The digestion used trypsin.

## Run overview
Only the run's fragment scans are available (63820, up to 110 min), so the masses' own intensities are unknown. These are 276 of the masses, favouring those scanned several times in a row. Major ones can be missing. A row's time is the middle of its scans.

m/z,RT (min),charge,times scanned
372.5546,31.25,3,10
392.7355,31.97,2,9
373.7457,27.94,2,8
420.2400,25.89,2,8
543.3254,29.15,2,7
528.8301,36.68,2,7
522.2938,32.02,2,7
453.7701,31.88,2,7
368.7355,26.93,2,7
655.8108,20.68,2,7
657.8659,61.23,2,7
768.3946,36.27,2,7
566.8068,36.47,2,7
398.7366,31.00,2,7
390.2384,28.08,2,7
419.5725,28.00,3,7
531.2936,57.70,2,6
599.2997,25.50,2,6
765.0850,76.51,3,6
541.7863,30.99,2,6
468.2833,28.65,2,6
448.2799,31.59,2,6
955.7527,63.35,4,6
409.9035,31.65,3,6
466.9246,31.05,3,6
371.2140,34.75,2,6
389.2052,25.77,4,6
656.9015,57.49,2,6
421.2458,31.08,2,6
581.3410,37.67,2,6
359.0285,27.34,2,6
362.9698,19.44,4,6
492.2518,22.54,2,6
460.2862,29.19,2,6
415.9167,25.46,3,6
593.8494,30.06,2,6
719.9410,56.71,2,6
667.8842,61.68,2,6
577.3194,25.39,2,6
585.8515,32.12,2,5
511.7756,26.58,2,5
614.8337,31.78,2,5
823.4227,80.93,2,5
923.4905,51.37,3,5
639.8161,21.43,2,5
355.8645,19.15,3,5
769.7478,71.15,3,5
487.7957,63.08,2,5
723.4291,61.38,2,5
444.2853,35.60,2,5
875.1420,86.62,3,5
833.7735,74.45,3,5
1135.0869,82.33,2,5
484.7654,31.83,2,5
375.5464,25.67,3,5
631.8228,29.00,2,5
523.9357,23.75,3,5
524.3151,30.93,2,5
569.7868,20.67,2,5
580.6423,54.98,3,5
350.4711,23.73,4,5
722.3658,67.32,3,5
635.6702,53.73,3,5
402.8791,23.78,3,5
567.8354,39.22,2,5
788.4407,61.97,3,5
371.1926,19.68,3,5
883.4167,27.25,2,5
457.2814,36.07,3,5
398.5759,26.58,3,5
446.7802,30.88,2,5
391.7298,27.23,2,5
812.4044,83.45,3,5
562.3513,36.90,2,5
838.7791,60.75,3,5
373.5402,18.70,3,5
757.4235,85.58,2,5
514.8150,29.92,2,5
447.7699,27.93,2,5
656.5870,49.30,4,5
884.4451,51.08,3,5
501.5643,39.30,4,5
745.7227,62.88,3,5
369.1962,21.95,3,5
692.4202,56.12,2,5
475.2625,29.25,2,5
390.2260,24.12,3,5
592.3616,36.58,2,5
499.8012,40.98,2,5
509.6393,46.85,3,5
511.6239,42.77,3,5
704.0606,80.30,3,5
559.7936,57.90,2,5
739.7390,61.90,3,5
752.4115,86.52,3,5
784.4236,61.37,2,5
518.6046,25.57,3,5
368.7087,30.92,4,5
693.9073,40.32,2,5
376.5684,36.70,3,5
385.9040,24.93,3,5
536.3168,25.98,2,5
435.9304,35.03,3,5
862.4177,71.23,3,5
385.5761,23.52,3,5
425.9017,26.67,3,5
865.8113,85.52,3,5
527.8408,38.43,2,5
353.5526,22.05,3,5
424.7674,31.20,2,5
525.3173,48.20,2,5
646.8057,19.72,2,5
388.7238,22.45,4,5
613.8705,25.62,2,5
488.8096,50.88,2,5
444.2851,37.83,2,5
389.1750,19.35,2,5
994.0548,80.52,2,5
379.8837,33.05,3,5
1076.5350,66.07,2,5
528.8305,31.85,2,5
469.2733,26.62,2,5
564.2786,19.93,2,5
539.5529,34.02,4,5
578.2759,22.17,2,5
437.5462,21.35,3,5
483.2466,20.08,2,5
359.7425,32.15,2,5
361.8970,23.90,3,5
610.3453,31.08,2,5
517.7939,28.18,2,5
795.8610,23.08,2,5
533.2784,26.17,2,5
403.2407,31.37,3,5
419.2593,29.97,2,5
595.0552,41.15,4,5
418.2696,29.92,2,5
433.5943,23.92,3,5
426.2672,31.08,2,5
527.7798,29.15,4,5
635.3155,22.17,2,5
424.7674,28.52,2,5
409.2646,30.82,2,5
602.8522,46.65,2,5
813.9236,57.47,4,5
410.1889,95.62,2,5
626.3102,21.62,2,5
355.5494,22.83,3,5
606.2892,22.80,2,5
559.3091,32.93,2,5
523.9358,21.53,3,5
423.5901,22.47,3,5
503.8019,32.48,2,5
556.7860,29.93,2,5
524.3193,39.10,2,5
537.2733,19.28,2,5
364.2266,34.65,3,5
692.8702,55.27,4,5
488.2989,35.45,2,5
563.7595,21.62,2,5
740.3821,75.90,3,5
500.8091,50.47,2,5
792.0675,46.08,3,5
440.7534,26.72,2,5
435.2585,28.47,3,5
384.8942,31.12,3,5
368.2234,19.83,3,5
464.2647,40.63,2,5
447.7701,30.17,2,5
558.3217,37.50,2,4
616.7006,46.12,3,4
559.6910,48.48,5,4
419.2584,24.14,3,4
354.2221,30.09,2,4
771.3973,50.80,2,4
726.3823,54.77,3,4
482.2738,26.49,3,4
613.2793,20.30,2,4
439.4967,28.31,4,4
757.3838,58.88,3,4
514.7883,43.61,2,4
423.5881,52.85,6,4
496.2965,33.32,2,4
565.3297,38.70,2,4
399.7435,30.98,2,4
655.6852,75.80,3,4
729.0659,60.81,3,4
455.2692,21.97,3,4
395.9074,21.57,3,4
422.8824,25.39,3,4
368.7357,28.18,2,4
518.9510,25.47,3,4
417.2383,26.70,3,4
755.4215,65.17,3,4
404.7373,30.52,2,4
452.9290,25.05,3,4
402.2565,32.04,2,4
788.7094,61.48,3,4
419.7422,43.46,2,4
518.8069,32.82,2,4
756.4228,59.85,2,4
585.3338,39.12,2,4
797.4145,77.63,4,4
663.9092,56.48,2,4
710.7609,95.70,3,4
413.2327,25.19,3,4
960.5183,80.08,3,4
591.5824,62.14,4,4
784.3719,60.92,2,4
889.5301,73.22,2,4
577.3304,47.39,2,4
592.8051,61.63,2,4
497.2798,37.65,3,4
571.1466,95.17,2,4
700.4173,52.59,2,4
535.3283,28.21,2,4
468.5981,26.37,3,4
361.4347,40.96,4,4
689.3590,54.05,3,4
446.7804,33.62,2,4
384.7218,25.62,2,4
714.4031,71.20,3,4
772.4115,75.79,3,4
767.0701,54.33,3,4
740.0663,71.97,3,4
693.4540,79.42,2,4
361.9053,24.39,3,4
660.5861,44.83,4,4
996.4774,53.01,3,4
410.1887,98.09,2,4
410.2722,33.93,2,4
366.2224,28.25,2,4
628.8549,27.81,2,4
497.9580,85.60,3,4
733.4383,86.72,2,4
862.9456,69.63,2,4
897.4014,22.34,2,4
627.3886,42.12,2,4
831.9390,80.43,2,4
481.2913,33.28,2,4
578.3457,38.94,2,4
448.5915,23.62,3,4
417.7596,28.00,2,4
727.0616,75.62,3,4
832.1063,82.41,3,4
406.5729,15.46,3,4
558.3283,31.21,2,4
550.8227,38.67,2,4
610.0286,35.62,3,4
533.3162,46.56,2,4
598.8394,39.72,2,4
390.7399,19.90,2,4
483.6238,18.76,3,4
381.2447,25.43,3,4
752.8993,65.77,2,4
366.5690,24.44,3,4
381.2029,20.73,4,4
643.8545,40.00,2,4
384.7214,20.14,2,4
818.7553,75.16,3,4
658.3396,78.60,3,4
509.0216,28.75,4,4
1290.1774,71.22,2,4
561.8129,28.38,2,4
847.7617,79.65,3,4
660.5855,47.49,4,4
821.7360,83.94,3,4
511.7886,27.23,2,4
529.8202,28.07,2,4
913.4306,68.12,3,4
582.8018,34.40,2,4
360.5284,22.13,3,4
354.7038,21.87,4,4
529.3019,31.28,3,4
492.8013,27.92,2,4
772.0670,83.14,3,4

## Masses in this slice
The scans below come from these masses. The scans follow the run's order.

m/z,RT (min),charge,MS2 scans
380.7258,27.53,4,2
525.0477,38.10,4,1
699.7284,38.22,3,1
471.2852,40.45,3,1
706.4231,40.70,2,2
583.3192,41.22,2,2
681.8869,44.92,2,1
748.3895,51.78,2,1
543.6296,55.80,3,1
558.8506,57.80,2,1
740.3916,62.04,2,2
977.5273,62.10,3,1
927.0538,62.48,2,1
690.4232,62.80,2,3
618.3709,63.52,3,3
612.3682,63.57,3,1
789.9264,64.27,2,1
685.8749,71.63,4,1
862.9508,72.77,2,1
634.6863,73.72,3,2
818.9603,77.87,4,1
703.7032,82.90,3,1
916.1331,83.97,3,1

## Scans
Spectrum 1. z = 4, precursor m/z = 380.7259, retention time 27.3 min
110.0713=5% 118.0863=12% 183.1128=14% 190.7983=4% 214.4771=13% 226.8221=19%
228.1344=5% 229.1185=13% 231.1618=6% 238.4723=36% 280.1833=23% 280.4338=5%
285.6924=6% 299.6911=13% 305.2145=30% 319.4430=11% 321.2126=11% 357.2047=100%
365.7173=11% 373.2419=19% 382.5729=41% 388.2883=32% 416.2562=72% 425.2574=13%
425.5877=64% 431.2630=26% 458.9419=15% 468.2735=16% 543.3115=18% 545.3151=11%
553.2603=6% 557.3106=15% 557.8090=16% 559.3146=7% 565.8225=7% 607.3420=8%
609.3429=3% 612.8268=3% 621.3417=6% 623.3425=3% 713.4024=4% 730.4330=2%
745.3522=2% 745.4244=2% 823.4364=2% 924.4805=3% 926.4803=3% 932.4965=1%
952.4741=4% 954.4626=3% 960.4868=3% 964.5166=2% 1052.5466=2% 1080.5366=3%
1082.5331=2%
Assignment: (tmtpro)-RHDK(tmtpro)EQV 95%
Ions assigned:
  118.0863 y1
  231.1618 b1^2
  299.6911 b2^2
  713.4024 b3
  357.2047 b3^2
  238.4723 b3^3
  382.5729 b4^3
  425.5877 b5^3
  468.2735 b6^3
  228.1344 y2-H2O
  229.1185 y2-NH3
  110.0713 imm(H)
  305.2145 whole tag

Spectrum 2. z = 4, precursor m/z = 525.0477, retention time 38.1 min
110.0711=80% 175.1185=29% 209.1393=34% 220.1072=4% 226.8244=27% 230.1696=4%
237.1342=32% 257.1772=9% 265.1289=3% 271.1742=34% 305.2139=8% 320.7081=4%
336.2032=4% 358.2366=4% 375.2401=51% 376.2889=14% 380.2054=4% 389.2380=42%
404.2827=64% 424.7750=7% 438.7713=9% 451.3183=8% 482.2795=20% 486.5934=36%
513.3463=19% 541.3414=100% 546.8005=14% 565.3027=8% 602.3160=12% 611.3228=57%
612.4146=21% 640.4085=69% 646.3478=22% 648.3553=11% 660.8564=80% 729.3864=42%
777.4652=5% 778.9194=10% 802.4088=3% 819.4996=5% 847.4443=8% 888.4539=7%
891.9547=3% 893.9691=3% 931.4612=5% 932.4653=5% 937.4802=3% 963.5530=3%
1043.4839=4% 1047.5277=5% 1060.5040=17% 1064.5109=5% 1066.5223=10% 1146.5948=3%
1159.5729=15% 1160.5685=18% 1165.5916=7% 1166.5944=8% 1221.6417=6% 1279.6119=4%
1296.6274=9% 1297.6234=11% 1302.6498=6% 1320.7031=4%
Assignment: (tmtpro)-VHVHVEEGSPK(tmtpro)DR 99%
Ions assigned:
  175.1185 y1
  819.4996 y4
  963.5530 y6
  482.2795 y6^2
  546.8005 y7^2
  1221.6417 y8
  611.3228 y8^2
  1320.7031 y9
  660.8564 y9^2
  729.3864 y10^2
  486.5934 y10^3
  778.9194 y11^2
  847.4443 y12^2
  565.3027 y12^3
  404.2827 b1
  541.3414 b2
  271.1742 b2^2
  640.4085 b3
  320.7081 b3^2
  777.4652 b4
  389.2380 b4^2
  438.7713 b5^2
  602.3160 y8-H2O^2
  376.2889 a1
  513.3463 a2
  612.4146 a3
  209.1393 int(HV-CO)
  237.1342 int(HV)
  336.2032 int(VHV)
  110.0711 imm(H)
  305.2139 whole tag

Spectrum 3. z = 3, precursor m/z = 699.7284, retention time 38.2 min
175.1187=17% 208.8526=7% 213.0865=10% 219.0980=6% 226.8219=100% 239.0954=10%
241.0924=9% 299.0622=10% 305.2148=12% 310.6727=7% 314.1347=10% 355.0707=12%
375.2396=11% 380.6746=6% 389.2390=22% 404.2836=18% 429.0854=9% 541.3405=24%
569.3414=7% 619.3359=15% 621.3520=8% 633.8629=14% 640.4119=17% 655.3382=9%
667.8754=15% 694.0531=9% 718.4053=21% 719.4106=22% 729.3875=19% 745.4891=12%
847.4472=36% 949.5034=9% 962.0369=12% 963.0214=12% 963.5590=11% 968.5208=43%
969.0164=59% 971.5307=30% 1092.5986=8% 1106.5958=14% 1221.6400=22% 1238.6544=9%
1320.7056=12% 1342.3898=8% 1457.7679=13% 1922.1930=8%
Same neutral mass as scan 2, at another charge and at about the same time. The peaks in common include scan 2's b3, b4^2, y1, y6, y8, y9, y10^2 and y12^2.
Assignment: (tmtpro)-VHVHVEEGSPK(tmtpro)DR 99%
Ions assigned:
  175.1187 y1
  963.5590 y6
  1092.5986 y7
  1221.6400 y8
  1320.7056 y9
  1457.7679 y10
  729.3875 y10^2
  847.4472 y12^2
  404.2836 b1
  541.3405 b2
  640.4119 b3
  389.2390 b4^2
  962.0369 b12^2
  694.0531 precursor-NH3^3
  305.2148 whole tag

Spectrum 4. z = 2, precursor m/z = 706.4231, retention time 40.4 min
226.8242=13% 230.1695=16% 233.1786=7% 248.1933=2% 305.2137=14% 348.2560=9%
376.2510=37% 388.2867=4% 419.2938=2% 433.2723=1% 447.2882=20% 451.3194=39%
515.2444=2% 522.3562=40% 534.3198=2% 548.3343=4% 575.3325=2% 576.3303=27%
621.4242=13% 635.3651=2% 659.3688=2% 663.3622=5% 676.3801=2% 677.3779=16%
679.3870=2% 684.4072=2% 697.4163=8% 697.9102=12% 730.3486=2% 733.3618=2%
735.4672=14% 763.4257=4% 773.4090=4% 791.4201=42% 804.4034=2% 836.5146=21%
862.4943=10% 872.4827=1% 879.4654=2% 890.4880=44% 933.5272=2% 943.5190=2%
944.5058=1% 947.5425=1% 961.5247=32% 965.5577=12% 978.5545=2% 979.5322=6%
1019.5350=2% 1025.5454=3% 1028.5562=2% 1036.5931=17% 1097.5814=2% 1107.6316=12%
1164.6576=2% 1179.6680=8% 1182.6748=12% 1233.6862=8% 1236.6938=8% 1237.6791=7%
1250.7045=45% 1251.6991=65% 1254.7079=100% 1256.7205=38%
Assignment: (tmtpro)-AAETNVAK(tmtpro) 99%
Ions assigned:
  451.3194 y1
  522.3562 y2
  621.4242 y3
  735.4672 y4
  836.5146 y5
  965.5577 y6
  1036.5931 y7
  376.2510 b1
  447.2882 b2
  576.3303 b3
  677.3779 b4
  791.4201 b5
  890.4880 b6
  961.5247 b7
  947.5425 y6-H2O
  659.3688 b4-H2O
  773.4090 b5-H2O
  872.4827 b6-H2O
  943.5190 b7-H2O
  944.5058 b7-NH3
  348.2560 a1
  419.2938 a2
  548.3343 a3
  763.4257 a5
  862.4943 a6
  933.5272 a7
  697.4163 precursor-H2O^2
  697.9102 precursor-NH3^2
  305.2137 whole tag

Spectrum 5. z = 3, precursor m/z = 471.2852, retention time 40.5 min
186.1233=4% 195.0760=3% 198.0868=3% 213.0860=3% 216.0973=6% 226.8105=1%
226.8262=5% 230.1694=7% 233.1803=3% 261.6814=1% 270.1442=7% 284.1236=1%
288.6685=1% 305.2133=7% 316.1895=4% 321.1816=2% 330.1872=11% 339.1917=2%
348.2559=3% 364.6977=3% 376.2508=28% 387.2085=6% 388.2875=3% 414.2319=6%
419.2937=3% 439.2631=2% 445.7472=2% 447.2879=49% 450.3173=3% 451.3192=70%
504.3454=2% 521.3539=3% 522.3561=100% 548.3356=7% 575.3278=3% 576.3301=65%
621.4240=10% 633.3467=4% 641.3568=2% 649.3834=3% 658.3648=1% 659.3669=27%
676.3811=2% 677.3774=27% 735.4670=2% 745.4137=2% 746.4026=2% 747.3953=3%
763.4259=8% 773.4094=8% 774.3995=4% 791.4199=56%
The same neutral mass as scan 4, in a different charge state and at about the same time. Shared peaks include scan 4's b2, b3, b4, b5, y1, y2, y3 and y4.
Assignment: (tmtpro)-AAETNVAK(tmtpro) 99%
Ions assigned:
  451.3192 y1
  522.3561 y2
  261.6814 y2^2
  621.4240 y3
  735.4670 y4
  376.2508 b1
  447.2879 b2
  576.3301 b3
  677.3774 b4
  791.4199 b5
  504.3454 y2-H2O
  659.3669 b4-H2O
  773.4094 b5-H2O
  774.3995 b5-NH3
  348.2559 a1
  419.2937 a2
  548.3356 a3
  649.3834 a4
  763.4259 a5
  198.0868 int(TN-H2O)
  216.0973 int(TN)
  305.2133 whole tag

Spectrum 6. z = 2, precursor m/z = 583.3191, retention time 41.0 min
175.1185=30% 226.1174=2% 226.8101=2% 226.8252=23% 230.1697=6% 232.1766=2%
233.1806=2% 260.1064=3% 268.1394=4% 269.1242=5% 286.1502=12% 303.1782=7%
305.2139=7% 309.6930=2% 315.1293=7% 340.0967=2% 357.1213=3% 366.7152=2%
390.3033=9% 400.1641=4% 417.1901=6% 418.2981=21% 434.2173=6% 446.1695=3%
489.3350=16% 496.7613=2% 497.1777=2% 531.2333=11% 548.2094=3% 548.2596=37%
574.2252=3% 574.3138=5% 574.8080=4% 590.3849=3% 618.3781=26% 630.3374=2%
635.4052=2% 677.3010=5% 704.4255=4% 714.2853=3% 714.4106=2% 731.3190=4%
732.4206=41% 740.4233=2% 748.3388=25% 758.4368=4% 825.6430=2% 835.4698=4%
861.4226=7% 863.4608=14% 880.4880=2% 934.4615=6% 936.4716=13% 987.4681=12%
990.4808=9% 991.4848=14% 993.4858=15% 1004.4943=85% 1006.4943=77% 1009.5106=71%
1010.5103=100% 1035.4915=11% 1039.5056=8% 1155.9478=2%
Assignment: (tmtpro)-IAENMQR 99%
Ions assigned:
  175.1185 y1
  303.1782 y2
  434.2173 y3
  548.2596 y4
  677.3010 y5
  748.3388 y6
  418.2981 b1
  489.3350 b2
  618.3781 b3
  732.4206 b4
  863.4608 b5
  286.1502 y2-NH3
  417.1901 y3-NH3
  531.2333 y4-NH3
  731.3190 y6-NH3
  714.4106 b4-H2O
  390.3033 a1
  590.3849 a3
  704.4255 a4
  835.4698 a5
  574.3138 precursor-H2O^2
  574.8080 precursor-NH3^2
  315.1293 int(AEN)
  446.1695 int(AENM)
  305.2139 whole tag

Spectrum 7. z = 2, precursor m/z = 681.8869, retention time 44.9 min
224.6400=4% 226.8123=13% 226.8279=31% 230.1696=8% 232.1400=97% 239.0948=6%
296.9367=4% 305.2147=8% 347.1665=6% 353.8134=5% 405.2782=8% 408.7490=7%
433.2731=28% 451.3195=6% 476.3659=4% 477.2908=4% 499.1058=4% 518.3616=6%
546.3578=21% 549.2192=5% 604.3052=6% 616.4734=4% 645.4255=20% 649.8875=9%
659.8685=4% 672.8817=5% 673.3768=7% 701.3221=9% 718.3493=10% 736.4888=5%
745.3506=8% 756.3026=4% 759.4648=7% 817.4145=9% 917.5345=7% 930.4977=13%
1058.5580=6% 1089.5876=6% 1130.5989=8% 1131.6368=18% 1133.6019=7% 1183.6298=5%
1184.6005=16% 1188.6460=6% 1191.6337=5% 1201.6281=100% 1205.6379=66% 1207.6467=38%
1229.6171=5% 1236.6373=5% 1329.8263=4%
Assignment: (tmtpro)-QLVNGTVDGR 99%
Ions assigned:
  232.1400 y2
  347.1665 y3
  604.3052 y6
  718.3493 y7
  817.4145 y8
  930.4977 y9
  433.2731 b1
  546.3578 b2
  645.4255 b3
  759.4648 b4
  917.5345 b6
  1131.6368 b8
  1188.6460 b9
  701.3221 y7-NH3
  405.2782 a1
  518.3616 a2
  672.8817 precursor-H2O^2
  673.3768 precursor-NH3^2
  305.2147 whole tag

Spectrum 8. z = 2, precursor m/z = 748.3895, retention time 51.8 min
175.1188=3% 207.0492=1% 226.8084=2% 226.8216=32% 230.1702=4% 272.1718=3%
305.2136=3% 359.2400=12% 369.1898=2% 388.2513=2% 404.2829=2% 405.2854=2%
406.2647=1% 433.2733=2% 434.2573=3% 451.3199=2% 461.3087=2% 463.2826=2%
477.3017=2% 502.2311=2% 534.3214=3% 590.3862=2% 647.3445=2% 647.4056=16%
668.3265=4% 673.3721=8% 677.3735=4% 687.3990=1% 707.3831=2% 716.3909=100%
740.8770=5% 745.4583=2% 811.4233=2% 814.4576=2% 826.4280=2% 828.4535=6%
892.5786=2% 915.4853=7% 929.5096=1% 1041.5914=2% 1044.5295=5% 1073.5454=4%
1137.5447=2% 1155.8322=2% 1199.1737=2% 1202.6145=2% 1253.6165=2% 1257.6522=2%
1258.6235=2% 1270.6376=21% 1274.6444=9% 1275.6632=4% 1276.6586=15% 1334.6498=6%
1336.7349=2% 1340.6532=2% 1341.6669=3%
Assignment: (tmtpro)-M(ox)ESPLGSDLAR 90%
Ions assigned:
  175.1188 y1
  359.2400 y3
  828.4535 y8
  915.4853 y9
  1044.5295 y10
  668.3265 b3
  1137.5447 b8
  811.4233 y8-NH3
  814.4576 b5-CH4SO
  1073.5454 b8-CH4SO
  716.3909 precursor-CH4SO^2
  305.2136 whole tag

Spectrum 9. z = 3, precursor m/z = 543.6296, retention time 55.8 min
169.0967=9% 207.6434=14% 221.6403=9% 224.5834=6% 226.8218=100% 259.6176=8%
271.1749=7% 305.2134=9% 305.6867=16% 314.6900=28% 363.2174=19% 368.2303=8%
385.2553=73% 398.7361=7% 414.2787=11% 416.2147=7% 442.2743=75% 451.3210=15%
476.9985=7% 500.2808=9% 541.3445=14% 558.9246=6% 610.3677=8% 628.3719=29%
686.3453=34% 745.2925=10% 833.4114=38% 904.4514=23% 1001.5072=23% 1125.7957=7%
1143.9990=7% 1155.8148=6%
Assignment: (tmtpro)-HVSPAFGEDPLR 99%
Ions assigned:
  385.2553 y3
  500.2808 y4
  686.3453 y6
  833.4114 y7
  904.4514 y8
  1001.5072 y9
  442.2743 b1
  221.6403 b1^2
  541.3445 b2
  271.1749 b2^2
  628.3719 b3
  314.6900 b3^2
  363.2174 b4^2
  398.7361 b5^2
  368.2303 y3-NH3
  610.3677 b3-H2O
  305.6867 b3-H2O^2
  414.2787 a1
  169.0967 int(PA)
  305.2134 whole tag

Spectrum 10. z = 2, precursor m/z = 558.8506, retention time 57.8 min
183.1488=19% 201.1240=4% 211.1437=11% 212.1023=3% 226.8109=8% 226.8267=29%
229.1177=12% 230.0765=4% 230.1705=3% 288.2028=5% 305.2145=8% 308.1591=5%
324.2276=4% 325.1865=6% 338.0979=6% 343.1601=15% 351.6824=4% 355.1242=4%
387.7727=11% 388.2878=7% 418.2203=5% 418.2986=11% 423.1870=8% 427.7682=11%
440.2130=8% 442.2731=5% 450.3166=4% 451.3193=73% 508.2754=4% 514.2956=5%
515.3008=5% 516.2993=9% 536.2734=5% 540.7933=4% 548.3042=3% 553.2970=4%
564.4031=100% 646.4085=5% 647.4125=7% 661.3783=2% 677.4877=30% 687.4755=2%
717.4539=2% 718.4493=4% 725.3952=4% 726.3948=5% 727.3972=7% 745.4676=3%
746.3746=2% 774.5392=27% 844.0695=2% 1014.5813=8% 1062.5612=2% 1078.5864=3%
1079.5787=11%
Assignment: LDNPILK(tmtpro) 95%
Ions assigned:
  451.3193 y1
  564.4031 y2
  677.4877 y3
  774.5392 y4
  387.7727 y4^2
  229.1177 b2
  343.1601 b3
  440.2130 b4
  553.2970 b5
  423.1870 b4-NH3
  536.2734 b5-NH3
  201.1240 a2
  183.1488 int(PI-CO)
  211.1437 int(PI)
  212.1023 int(NP)
  230.0765 int(DN)
  324.2276 int(PIL)
  325.1865 int(NPI)
  305.2145 whole tag

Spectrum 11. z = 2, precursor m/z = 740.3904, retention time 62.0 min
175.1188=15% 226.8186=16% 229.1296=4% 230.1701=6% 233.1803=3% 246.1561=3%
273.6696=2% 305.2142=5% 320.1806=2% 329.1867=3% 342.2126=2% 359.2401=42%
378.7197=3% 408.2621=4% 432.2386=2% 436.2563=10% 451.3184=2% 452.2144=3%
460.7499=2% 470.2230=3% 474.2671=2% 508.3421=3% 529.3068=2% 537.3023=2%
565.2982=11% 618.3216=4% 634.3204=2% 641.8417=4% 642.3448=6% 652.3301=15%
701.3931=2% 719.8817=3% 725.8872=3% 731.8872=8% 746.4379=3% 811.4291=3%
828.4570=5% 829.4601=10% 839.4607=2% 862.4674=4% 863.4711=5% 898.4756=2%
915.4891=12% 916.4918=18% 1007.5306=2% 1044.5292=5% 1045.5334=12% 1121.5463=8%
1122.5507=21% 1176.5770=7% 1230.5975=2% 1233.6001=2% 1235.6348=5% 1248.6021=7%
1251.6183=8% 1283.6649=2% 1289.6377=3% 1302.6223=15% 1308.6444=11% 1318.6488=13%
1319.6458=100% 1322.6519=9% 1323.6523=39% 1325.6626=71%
Compared with scan 8, the neutral mass is about 16.00 Da lighter. The peaks in common include that scan's y1, y3, y8, y9 and y10. Moved by the same mass: scan 8's b3 to 652.3301, b8 to 1121.5463.
Assignment: (tmtpro)-MESPLGSDLAR 99%
Ions assigned:
  175.1188 y1
  246.1561 y2
  359.2401 y3
  474.2671 y4
  618.3216 y6
  828.4570 y8
  915.4891 y9
  1044.5292 y10
  436.2563 b1
  565.2982 b2
  652.3301 b3
  862.4674 b5
  1121.5463 b8
  229.1296 y2-NH3
  342.2126 y3-NH3
  811.4291 y8-NH3
  634.3204 b3-H2O
  408.2621 a1
  537.3023 a2
  731.8872 precursor-NH3^2
  470.2230 int(PLGSD)
  305.2142 whole tag

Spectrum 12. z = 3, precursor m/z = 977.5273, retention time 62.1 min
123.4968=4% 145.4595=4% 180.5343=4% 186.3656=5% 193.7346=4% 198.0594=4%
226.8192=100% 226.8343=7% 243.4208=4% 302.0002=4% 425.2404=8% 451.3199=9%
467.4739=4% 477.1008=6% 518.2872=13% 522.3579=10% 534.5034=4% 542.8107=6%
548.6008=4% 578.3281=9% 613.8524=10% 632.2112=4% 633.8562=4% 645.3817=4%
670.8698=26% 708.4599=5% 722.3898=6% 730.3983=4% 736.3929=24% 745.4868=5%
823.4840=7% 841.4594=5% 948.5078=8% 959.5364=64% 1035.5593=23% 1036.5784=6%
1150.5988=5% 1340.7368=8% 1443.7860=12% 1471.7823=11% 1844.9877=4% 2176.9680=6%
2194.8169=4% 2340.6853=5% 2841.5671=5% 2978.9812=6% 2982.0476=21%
Assignment: unknown

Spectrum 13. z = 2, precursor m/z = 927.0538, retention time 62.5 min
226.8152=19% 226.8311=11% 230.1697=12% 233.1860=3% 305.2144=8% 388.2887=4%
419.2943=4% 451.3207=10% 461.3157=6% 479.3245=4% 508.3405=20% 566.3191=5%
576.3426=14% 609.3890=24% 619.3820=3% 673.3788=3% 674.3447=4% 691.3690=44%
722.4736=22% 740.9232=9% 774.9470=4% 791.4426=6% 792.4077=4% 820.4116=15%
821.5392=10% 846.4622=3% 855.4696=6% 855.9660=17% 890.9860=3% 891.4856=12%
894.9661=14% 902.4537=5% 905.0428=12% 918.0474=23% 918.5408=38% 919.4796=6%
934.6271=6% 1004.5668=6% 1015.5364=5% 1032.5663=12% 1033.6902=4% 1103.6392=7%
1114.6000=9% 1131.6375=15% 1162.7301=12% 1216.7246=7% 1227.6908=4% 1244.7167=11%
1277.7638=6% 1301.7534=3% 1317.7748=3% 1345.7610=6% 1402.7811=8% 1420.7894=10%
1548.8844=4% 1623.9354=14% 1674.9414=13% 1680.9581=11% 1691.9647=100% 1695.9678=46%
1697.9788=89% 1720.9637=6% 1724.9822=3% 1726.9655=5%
Assignment: (tmtpro)-RDDEVIVLTGK(tmtpro) 99%
Ions assigned:
  451.3207 y1
  508.3405 y2
  609.3890 y3
  722.4736 y4
  821.5392 y5
  934.6271 y6
  1033.6902 y7
  1162.7301 y8
  1277.7638 y9
  461.3157 b1
  576.3426 b2
  691.3690 b3
  820.4116 b4
  919.4796 b5
  1032.5663 b6
  1131.6375 b7
  566.3191 b7^2
  1244.7167 b8
  1345.7610 b9
  673.3788 b9^2
  1402.7811 b10
  674.3447 b3-NH3
  902.4537 b5-NH3
  1015.5364 b6-NH3
  1114.6000 b7-NH3
  1227.6908 b8-NH3
  891.4856 a5
  1004.5668 a6
  1103.6392 a7
  1216.7246 a8
  1317.7748 a9
  918.0474 precursor-H2O^2
  918.5408 precursor-NH3^2
  305.2144 whole tag

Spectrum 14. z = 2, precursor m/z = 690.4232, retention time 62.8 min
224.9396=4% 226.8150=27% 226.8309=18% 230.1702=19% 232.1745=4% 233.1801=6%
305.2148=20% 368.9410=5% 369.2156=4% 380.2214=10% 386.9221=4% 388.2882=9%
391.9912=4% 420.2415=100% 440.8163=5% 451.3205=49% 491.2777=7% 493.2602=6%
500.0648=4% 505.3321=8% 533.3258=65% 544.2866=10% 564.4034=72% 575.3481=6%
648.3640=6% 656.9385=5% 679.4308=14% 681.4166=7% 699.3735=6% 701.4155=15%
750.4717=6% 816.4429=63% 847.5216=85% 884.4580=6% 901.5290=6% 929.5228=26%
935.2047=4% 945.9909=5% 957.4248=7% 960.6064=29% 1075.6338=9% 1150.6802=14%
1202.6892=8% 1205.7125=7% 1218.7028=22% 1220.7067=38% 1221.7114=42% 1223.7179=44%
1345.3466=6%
Assignment: (tmtpro)-DLPADLK(tmtpro) 99%
Ions assigned:
  451.3205 y1
  564.4034 y2
  679.4308 y3
  750.4717 y4
  847.5216 y5
  960.6064 y6
  420.2415 b1
  533.3258 b2
  701.4155 b4
  816.4429 b5
  929.5228 b6
  505.3321 a2
  901.5290 a6
  681.4166 precursor-H2O^2
  305.2148 whole tag

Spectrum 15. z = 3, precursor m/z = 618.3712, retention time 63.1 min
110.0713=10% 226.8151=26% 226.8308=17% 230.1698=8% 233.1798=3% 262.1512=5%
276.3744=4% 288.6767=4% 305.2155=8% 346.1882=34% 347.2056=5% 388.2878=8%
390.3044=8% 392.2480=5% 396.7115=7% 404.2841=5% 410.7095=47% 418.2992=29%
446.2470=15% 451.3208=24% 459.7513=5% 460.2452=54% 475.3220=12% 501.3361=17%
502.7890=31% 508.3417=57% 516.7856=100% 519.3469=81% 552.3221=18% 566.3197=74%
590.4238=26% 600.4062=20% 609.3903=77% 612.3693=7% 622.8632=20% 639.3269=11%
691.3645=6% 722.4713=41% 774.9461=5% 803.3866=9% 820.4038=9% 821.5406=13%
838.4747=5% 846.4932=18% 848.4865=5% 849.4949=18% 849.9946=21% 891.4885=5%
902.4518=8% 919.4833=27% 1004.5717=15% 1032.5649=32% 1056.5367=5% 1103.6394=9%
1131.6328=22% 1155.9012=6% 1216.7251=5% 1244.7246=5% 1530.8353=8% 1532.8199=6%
Same neutral mass as scan 13, at another charge. Recurring here: that scan's b7, b7^2, b8, y1, y2, y3, y4 and y5.
Assignment: (tmtpro)-RDDEVIVLTGK(tmtpro) 99%
Ions assigned:
  451.3208 y1
  508.3417 y2
  609.3903 y3
  722.4713 y4
  821.5406 y5
  288.6767 b2^2
  691.3645 b3
  346.1882 b3^2
  820.4038 b4
  410.7095 b4^2
  919.4833 b5
  460.2452 b5^2
  1032.5649 b6
  516.7856 b6^2
  1131.6328 b7
  566.3197 b7^2
  1244.7246 b8
  622.8632 b8^2
  803.3866 b4-NH3
  902.4518 b5-NH3
  891.4885 a5
  1004.5717 a6
  1103.6394 a7
  1216.7251 a8
  612.3693 precursor-H2O^3
  305.2155 whole tag

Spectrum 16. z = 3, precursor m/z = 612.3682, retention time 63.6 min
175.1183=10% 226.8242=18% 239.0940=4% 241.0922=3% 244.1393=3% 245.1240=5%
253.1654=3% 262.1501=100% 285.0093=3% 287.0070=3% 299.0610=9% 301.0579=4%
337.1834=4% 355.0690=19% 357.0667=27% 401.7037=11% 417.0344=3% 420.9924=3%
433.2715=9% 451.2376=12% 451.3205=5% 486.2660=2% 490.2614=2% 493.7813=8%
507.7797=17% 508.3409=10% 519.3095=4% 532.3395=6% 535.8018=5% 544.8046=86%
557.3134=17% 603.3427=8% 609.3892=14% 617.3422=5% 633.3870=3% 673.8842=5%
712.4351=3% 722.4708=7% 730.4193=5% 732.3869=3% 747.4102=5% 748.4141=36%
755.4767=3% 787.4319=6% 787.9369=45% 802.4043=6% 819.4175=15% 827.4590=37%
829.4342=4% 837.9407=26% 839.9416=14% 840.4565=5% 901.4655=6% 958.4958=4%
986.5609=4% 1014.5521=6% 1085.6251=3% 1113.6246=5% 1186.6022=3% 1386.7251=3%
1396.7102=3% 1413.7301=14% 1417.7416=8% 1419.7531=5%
Assignment: (tmtpro)-RD(-h2o)DEVIVLTGK(tmtpro) 45%; alternatively (tmtpro)-RDD(-h2o)EVIVLTGK(tmtpro) 45%
Ions assigned, assuming the first:
  451.3205 y1
  508.3409 y2
  609.3892 y3
  722.4708 y4
  337.1834 b3^2
  802.4043 b4
  401.7037 b4^2
  901.4655 b5
  451.2376 b5^2
  1014.5521 b6
  507.7797 b6^2
  1113.6246 b7
  557.3134 b7^2
  986.5609 a6
  1085.6251 a7

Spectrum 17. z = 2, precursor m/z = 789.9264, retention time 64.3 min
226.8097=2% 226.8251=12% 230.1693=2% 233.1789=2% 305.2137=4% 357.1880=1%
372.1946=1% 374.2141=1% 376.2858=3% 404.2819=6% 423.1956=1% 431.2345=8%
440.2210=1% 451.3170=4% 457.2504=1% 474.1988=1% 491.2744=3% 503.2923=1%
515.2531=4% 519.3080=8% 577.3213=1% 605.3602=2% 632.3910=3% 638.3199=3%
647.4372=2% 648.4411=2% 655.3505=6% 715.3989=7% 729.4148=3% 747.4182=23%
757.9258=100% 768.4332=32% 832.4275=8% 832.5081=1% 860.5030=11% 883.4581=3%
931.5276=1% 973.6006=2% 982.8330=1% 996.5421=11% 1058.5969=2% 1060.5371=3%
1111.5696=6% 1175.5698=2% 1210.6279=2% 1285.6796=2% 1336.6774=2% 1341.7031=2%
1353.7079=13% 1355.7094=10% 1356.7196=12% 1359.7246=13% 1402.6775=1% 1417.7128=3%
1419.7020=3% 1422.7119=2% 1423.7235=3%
Assignment: (tmtpro)-VDLDLPTM(ox)QAR 99%
Ions assigned:
  374.2141 y3
  832.4275 y7
  1060.5371 y9
  1175.5698 y10
  404.2819 b1
  519.3080 b2
  632.3910 b3
  747.4182 b4
  860.5030 b5
  1058.5969 b7
  357.1880 y3-NH3
  457.2504 y4-CH4SO
  655.3505 y6-CH4SO
  768.4332 y7-CH4SO
  883.4581 y8-CH4SO
  996.5421 y9-CH4SO
  1111.5696 y10-CH4SO
  729.4148 b4-H2O
  376.2858 a1
  832.5081 a5
  757.9258 precursor-CH4SO^2
  305.2137 whole tag

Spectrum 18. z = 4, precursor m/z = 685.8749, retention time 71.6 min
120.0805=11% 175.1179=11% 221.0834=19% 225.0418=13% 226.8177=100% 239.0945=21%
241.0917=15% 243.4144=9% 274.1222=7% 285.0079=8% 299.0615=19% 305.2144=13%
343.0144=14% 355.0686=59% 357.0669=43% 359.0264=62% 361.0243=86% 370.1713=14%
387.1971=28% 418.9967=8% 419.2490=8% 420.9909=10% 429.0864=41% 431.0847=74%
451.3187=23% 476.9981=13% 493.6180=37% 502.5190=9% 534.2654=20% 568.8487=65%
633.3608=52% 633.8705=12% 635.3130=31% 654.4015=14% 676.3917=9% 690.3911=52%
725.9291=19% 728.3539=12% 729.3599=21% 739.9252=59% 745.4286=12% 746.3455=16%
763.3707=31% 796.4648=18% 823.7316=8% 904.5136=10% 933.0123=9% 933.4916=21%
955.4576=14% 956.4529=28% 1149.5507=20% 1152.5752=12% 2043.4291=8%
Assignment: (tmtpro)-VNDAK(tmtpro)ENVLTDGIQTFPDR 99%
Ions assigned:
  175.1179 y1
  387.1971 y3
  534.2654 y4
  635.3130 y5
  763.3707 y6
  1149.5507 y10
  568.8487 b5^2
  690.3911 b7^2
  739.9252 b8^2
  796.4648 b9^2
  933.0123 b12^2
  370.1713 y3-NH3
  746.3455 y6-NH3
  676.3917 int(K(tmtpro)EN)
  120.0805 imm(F)
  305.2144 whole tag

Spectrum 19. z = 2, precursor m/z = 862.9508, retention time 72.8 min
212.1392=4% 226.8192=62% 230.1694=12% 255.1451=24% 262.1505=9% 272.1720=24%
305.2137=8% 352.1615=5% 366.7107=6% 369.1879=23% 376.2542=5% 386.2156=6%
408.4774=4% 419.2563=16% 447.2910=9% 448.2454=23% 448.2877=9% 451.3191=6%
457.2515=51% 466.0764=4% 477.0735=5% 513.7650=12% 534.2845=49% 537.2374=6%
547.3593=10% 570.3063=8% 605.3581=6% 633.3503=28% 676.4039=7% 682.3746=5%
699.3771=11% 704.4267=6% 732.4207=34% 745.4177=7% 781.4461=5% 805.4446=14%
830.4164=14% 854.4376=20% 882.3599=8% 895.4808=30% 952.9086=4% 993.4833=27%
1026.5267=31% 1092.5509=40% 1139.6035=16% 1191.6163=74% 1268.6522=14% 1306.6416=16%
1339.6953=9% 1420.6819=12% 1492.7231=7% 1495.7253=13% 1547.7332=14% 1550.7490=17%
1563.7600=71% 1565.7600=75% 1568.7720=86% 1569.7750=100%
Assignment: (tmtpro)-NDVVYMLEANPR 99%
Ions assigned:
  272.1720 y2
  386.2156 y3
  457.2515 y4
  699.3771 y6
  830.4164 y7
  993.4833 y8
  1092.5509 y9
  1191.6163 y10
  1306.6416 y11
  419.2563 b1
  534.2845 b2
  633.3503 b3
  732.4207 b4
  895.4808 b5
  1026.5267 b6
  1139.6035 b7
  1268.6522 b8
  1339.6953 b9
  255.1451 y2-NH3
  369.1879 y3-NH3
  605.3581 a3
  704.4267 a4
  854.4376 precursor-NH3^2
  537.2374 int(YMLE)
  305.2137 whole tag

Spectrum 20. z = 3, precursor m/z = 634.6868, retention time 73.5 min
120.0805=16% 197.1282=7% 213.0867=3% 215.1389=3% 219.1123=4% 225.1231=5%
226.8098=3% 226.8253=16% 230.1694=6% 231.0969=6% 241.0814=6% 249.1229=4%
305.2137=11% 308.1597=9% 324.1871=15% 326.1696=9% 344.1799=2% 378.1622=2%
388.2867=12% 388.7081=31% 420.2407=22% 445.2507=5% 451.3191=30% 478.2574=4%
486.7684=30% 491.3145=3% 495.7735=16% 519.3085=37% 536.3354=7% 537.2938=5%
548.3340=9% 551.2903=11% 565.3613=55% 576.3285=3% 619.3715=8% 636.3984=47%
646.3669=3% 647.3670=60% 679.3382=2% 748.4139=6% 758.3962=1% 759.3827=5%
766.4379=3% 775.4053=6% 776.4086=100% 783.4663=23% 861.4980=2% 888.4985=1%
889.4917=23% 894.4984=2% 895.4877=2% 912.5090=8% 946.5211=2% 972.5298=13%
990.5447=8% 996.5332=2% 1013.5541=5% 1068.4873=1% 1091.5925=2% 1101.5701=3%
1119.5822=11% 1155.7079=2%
Assignment: (tmtpro)-DVQELTEFANK(tmtpro) 99%
Ions assigned:
  451.3191 y1
  565.3613 y2
  636.3984 y3
  783.4663 y4
  912.5090 y5
  1013.5541 y6
  420.2407 b1
  519.3085 b2
  647.3670 b3
  776.4086 b4
  889.4917 b5
  990.5447 b6
  1119.5822 b7
  548.3340 y2-NH3
  766.4379 y4-NH3
  894.4984 y5-H2O
  895.4877 y5-NH3
  996.5332 y6-NH3
  758.3962 b4-H2O
  759.3827 b4-NH3
  972.5298 b6-H2O
  1101.5701 b7-H2O
  491.3145 a2
  619.3715 a3
  748.4139 a4
  861.4980 a5
  1091.5925 a7
  197.1282 int(LT-H2O)
  213.0867 int(TE-H2O)
  215.1389 int(LT)
  219.1123 int(FA)
  231.0969 int(TE)
  326.1696 int(ELT-H2O)
  344.1799 int(ELT)
  378.1622 int(TEF)
  120.0805 imm(F)
  305.2137 whole tag

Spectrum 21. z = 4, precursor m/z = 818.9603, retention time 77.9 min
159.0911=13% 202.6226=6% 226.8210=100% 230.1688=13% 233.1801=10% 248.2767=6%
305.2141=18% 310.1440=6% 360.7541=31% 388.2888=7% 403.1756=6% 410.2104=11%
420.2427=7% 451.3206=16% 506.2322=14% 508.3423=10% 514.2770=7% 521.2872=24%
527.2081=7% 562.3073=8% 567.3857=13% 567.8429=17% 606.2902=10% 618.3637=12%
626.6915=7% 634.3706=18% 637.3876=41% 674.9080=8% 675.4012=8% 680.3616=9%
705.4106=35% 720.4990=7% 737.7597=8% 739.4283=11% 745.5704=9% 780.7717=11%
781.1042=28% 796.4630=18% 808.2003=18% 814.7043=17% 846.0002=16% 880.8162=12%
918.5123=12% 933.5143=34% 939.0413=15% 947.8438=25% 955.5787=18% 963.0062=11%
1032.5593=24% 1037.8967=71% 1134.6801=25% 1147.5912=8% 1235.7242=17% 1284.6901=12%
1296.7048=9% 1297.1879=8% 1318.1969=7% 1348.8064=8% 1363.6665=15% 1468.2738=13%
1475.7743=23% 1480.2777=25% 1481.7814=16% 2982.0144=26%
Assignment: (tmtpro)-TDLALDEWDK(tmtpro)EITPSTELRK(tmtpro) 99%
Ions assigned:
  451.3206 y1
  720.4990 y3
  360.7541 y3^2
  1134.6801 y7
  567.8429 y7^2
  1235.7242 y8
  618.3637 y8^2
  1348.8064 y9
  674.9080 y9^2
  739.4283 y10^2
  955.5787 y11^2
  637.3876 y11^3
  737.7597 y13^3
  780.7717 y14^3
  521.2872 b2
  634.3706 b3
  705.4106 b4
  933.5143 b6
  1363.6665 b9
  963.0062 b11^2
  814.7043 precursor-NH3^4
  159.0911 imm(W)
  305.2141 whole tag
  781.1042 y14^3 M+1

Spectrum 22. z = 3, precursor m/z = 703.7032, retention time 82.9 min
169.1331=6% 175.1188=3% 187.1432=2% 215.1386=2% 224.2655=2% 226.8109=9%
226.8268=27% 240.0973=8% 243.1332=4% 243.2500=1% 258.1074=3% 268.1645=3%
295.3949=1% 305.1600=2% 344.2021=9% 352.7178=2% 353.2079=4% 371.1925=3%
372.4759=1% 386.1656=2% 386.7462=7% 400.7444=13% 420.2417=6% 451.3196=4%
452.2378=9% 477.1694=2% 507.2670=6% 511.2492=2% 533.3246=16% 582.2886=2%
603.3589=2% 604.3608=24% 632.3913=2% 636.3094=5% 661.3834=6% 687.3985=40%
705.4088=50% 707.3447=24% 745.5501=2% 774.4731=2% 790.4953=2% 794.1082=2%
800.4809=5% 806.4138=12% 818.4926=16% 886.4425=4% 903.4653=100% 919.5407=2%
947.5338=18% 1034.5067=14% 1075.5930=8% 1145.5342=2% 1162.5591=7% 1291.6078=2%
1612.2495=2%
Assignment: (tmtpro)-DLATLEQMPVAENAFR 99%
Ions assigned:
  175.1188 y1
  507.2670 y4
  636.3094 y5
  707.3447 y6
  806.4138 y7
  903.4653 y8
  452.2378 y8^2
  1034.5067 y9
  1162.5591 y10
  1291.6078 y11
  420.2417 b1
  533.3246 b2
  604.3608 b3
  705.4088 b4
  818.4926 b5
  947.5338 b6
  1075.5930 b7
  305.1600 y2-NH3
  886.4425 y8-NH3
  1145.5342 y10-NH3
  687.3985 b4-H2O
  800.4809 b5-H2O
  790.4953 a5
  919.5407 a6
  187.1432 int(TL-CO)
  215.1386 int(TL)
  240.0973 int(EQ-H2O)
  243.1332 int(LE)
  258.1074 int(EQ)
  268.1645 int(PVA)
  371.1925 int(LEQ)
  386.1656 int(AENA)
  511.2492 int(PVAEN)
  582.2886 int(PVAENA)

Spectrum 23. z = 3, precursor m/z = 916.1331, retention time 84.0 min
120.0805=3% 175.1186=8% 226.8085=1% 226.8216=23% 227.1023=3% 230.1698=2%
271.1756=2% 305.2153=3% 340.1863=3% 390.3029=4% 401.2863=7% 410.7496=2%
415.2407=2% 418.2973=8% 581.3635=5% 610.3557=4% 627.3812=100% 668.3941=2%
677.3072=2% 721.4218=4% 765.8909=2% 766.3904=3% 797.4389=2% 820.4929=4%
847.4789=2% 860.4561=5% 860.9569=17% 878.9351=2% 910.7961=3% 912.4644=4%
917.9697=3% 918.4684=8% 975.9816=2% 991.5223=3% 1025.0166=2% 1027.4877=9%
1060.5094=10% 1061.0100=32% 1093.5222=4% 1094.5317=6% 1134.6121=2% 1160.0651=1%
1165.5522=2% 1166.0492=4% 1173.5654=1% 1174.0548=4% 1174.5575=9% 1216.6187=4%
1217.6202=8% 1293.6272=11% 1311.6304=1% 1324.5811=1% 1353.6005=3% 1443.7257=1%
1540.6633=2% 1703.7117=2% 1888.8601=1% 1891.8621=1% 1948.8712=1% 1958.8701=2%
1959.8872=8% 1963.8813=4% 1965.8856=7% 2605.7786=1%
Assignment: (tmtpro)-LYSEDDFLSRPEFTDPEILR 99%
Ions assigned:
  175.1186 y1
  401.2863 y3
  627.3812 y5
  1216.6187 y10
  860.4561 y14^2
  917.9697 y15^2
  418.2973 b1
  581.3635 b2
  668.3941 b3
  797.4389 b4
  912.4644 b5
  1027.4877 b6
  1174.5575 b7
  765.8909 b10^2
  878.9351 b12^2
  1060.5094 b15^2
  1173.5654 b17^2
  271.1756 y2-NH3
  610.3557 y5-NH3
  390.3029 a1
  227.1023 int(PE)
  340.1863 int(PEI)
  120.0805 imm(F)
  305.2153 whole tag
  766.3904 b10^2 M+1

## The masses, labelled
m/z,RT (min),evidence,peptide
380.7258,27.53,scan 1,(tmtpro)-RHDK(tmtpro)EQV
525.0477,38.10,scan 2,(tmtpro)-VHVHVEEGSPK(tmtpro)DR
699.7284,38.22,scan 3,(tmtpro)-VHVHVEEGSPK(tmtpro)DR
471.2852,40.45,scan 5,(tmtpro)-AAETNVAK(tmtpro)
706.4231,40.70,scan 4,(tmtpro)-AAETNVAK(tmtpro)
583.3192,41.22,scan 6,(tmtpro)-IAENMQR
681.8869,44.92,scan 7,(tmtpro)-QLVNGTVDGR
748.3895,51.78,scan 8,(tmtpro)-M(ox)ESPLGSDLAR
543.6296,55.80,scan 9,(tmtpro)-HVSPAFGEDPLR
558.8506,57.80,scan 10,LDNPILK(tmtpro)
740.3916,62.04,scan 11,(tmtpro)-MESPLGSDLAR
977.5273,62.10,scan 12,no label
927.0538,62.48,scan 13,(tmtpro)-RDDEVIVLTGK(tmtpro)
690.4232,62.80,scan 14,(tmtpro)-DLPADLK(tmtpro)
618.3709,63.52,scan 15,(tmtpro)-RDDEVIVLTGK(tmtpro)
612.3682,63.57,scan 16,(tmtpro)-RD(-h2o)DEVIVLTGK(tmtpro) (site uncertain)
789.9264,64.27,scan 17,(tmtpro)-VDLDLPTM(ox)QAR
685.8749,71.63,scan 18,(tmtpro)-VNDAK(tmtpro)ENVLTDGIQTFPDR
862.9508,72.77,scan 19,(tmtpro)-NDVVYMLEANPR
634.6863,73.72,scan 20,(tmtpro)-DVQELTEFANK(tmtpro)
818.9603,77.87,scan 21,(tmtpro)-TDLALDEWDK(tmtpro)EITPSTELRK(tmtpro)
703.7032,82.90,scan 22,(tmtpro)-DLATLEQMPVAENAFR
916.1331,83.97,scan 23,(tmtpro)-LYSEDDFLSRPEFTDPEILR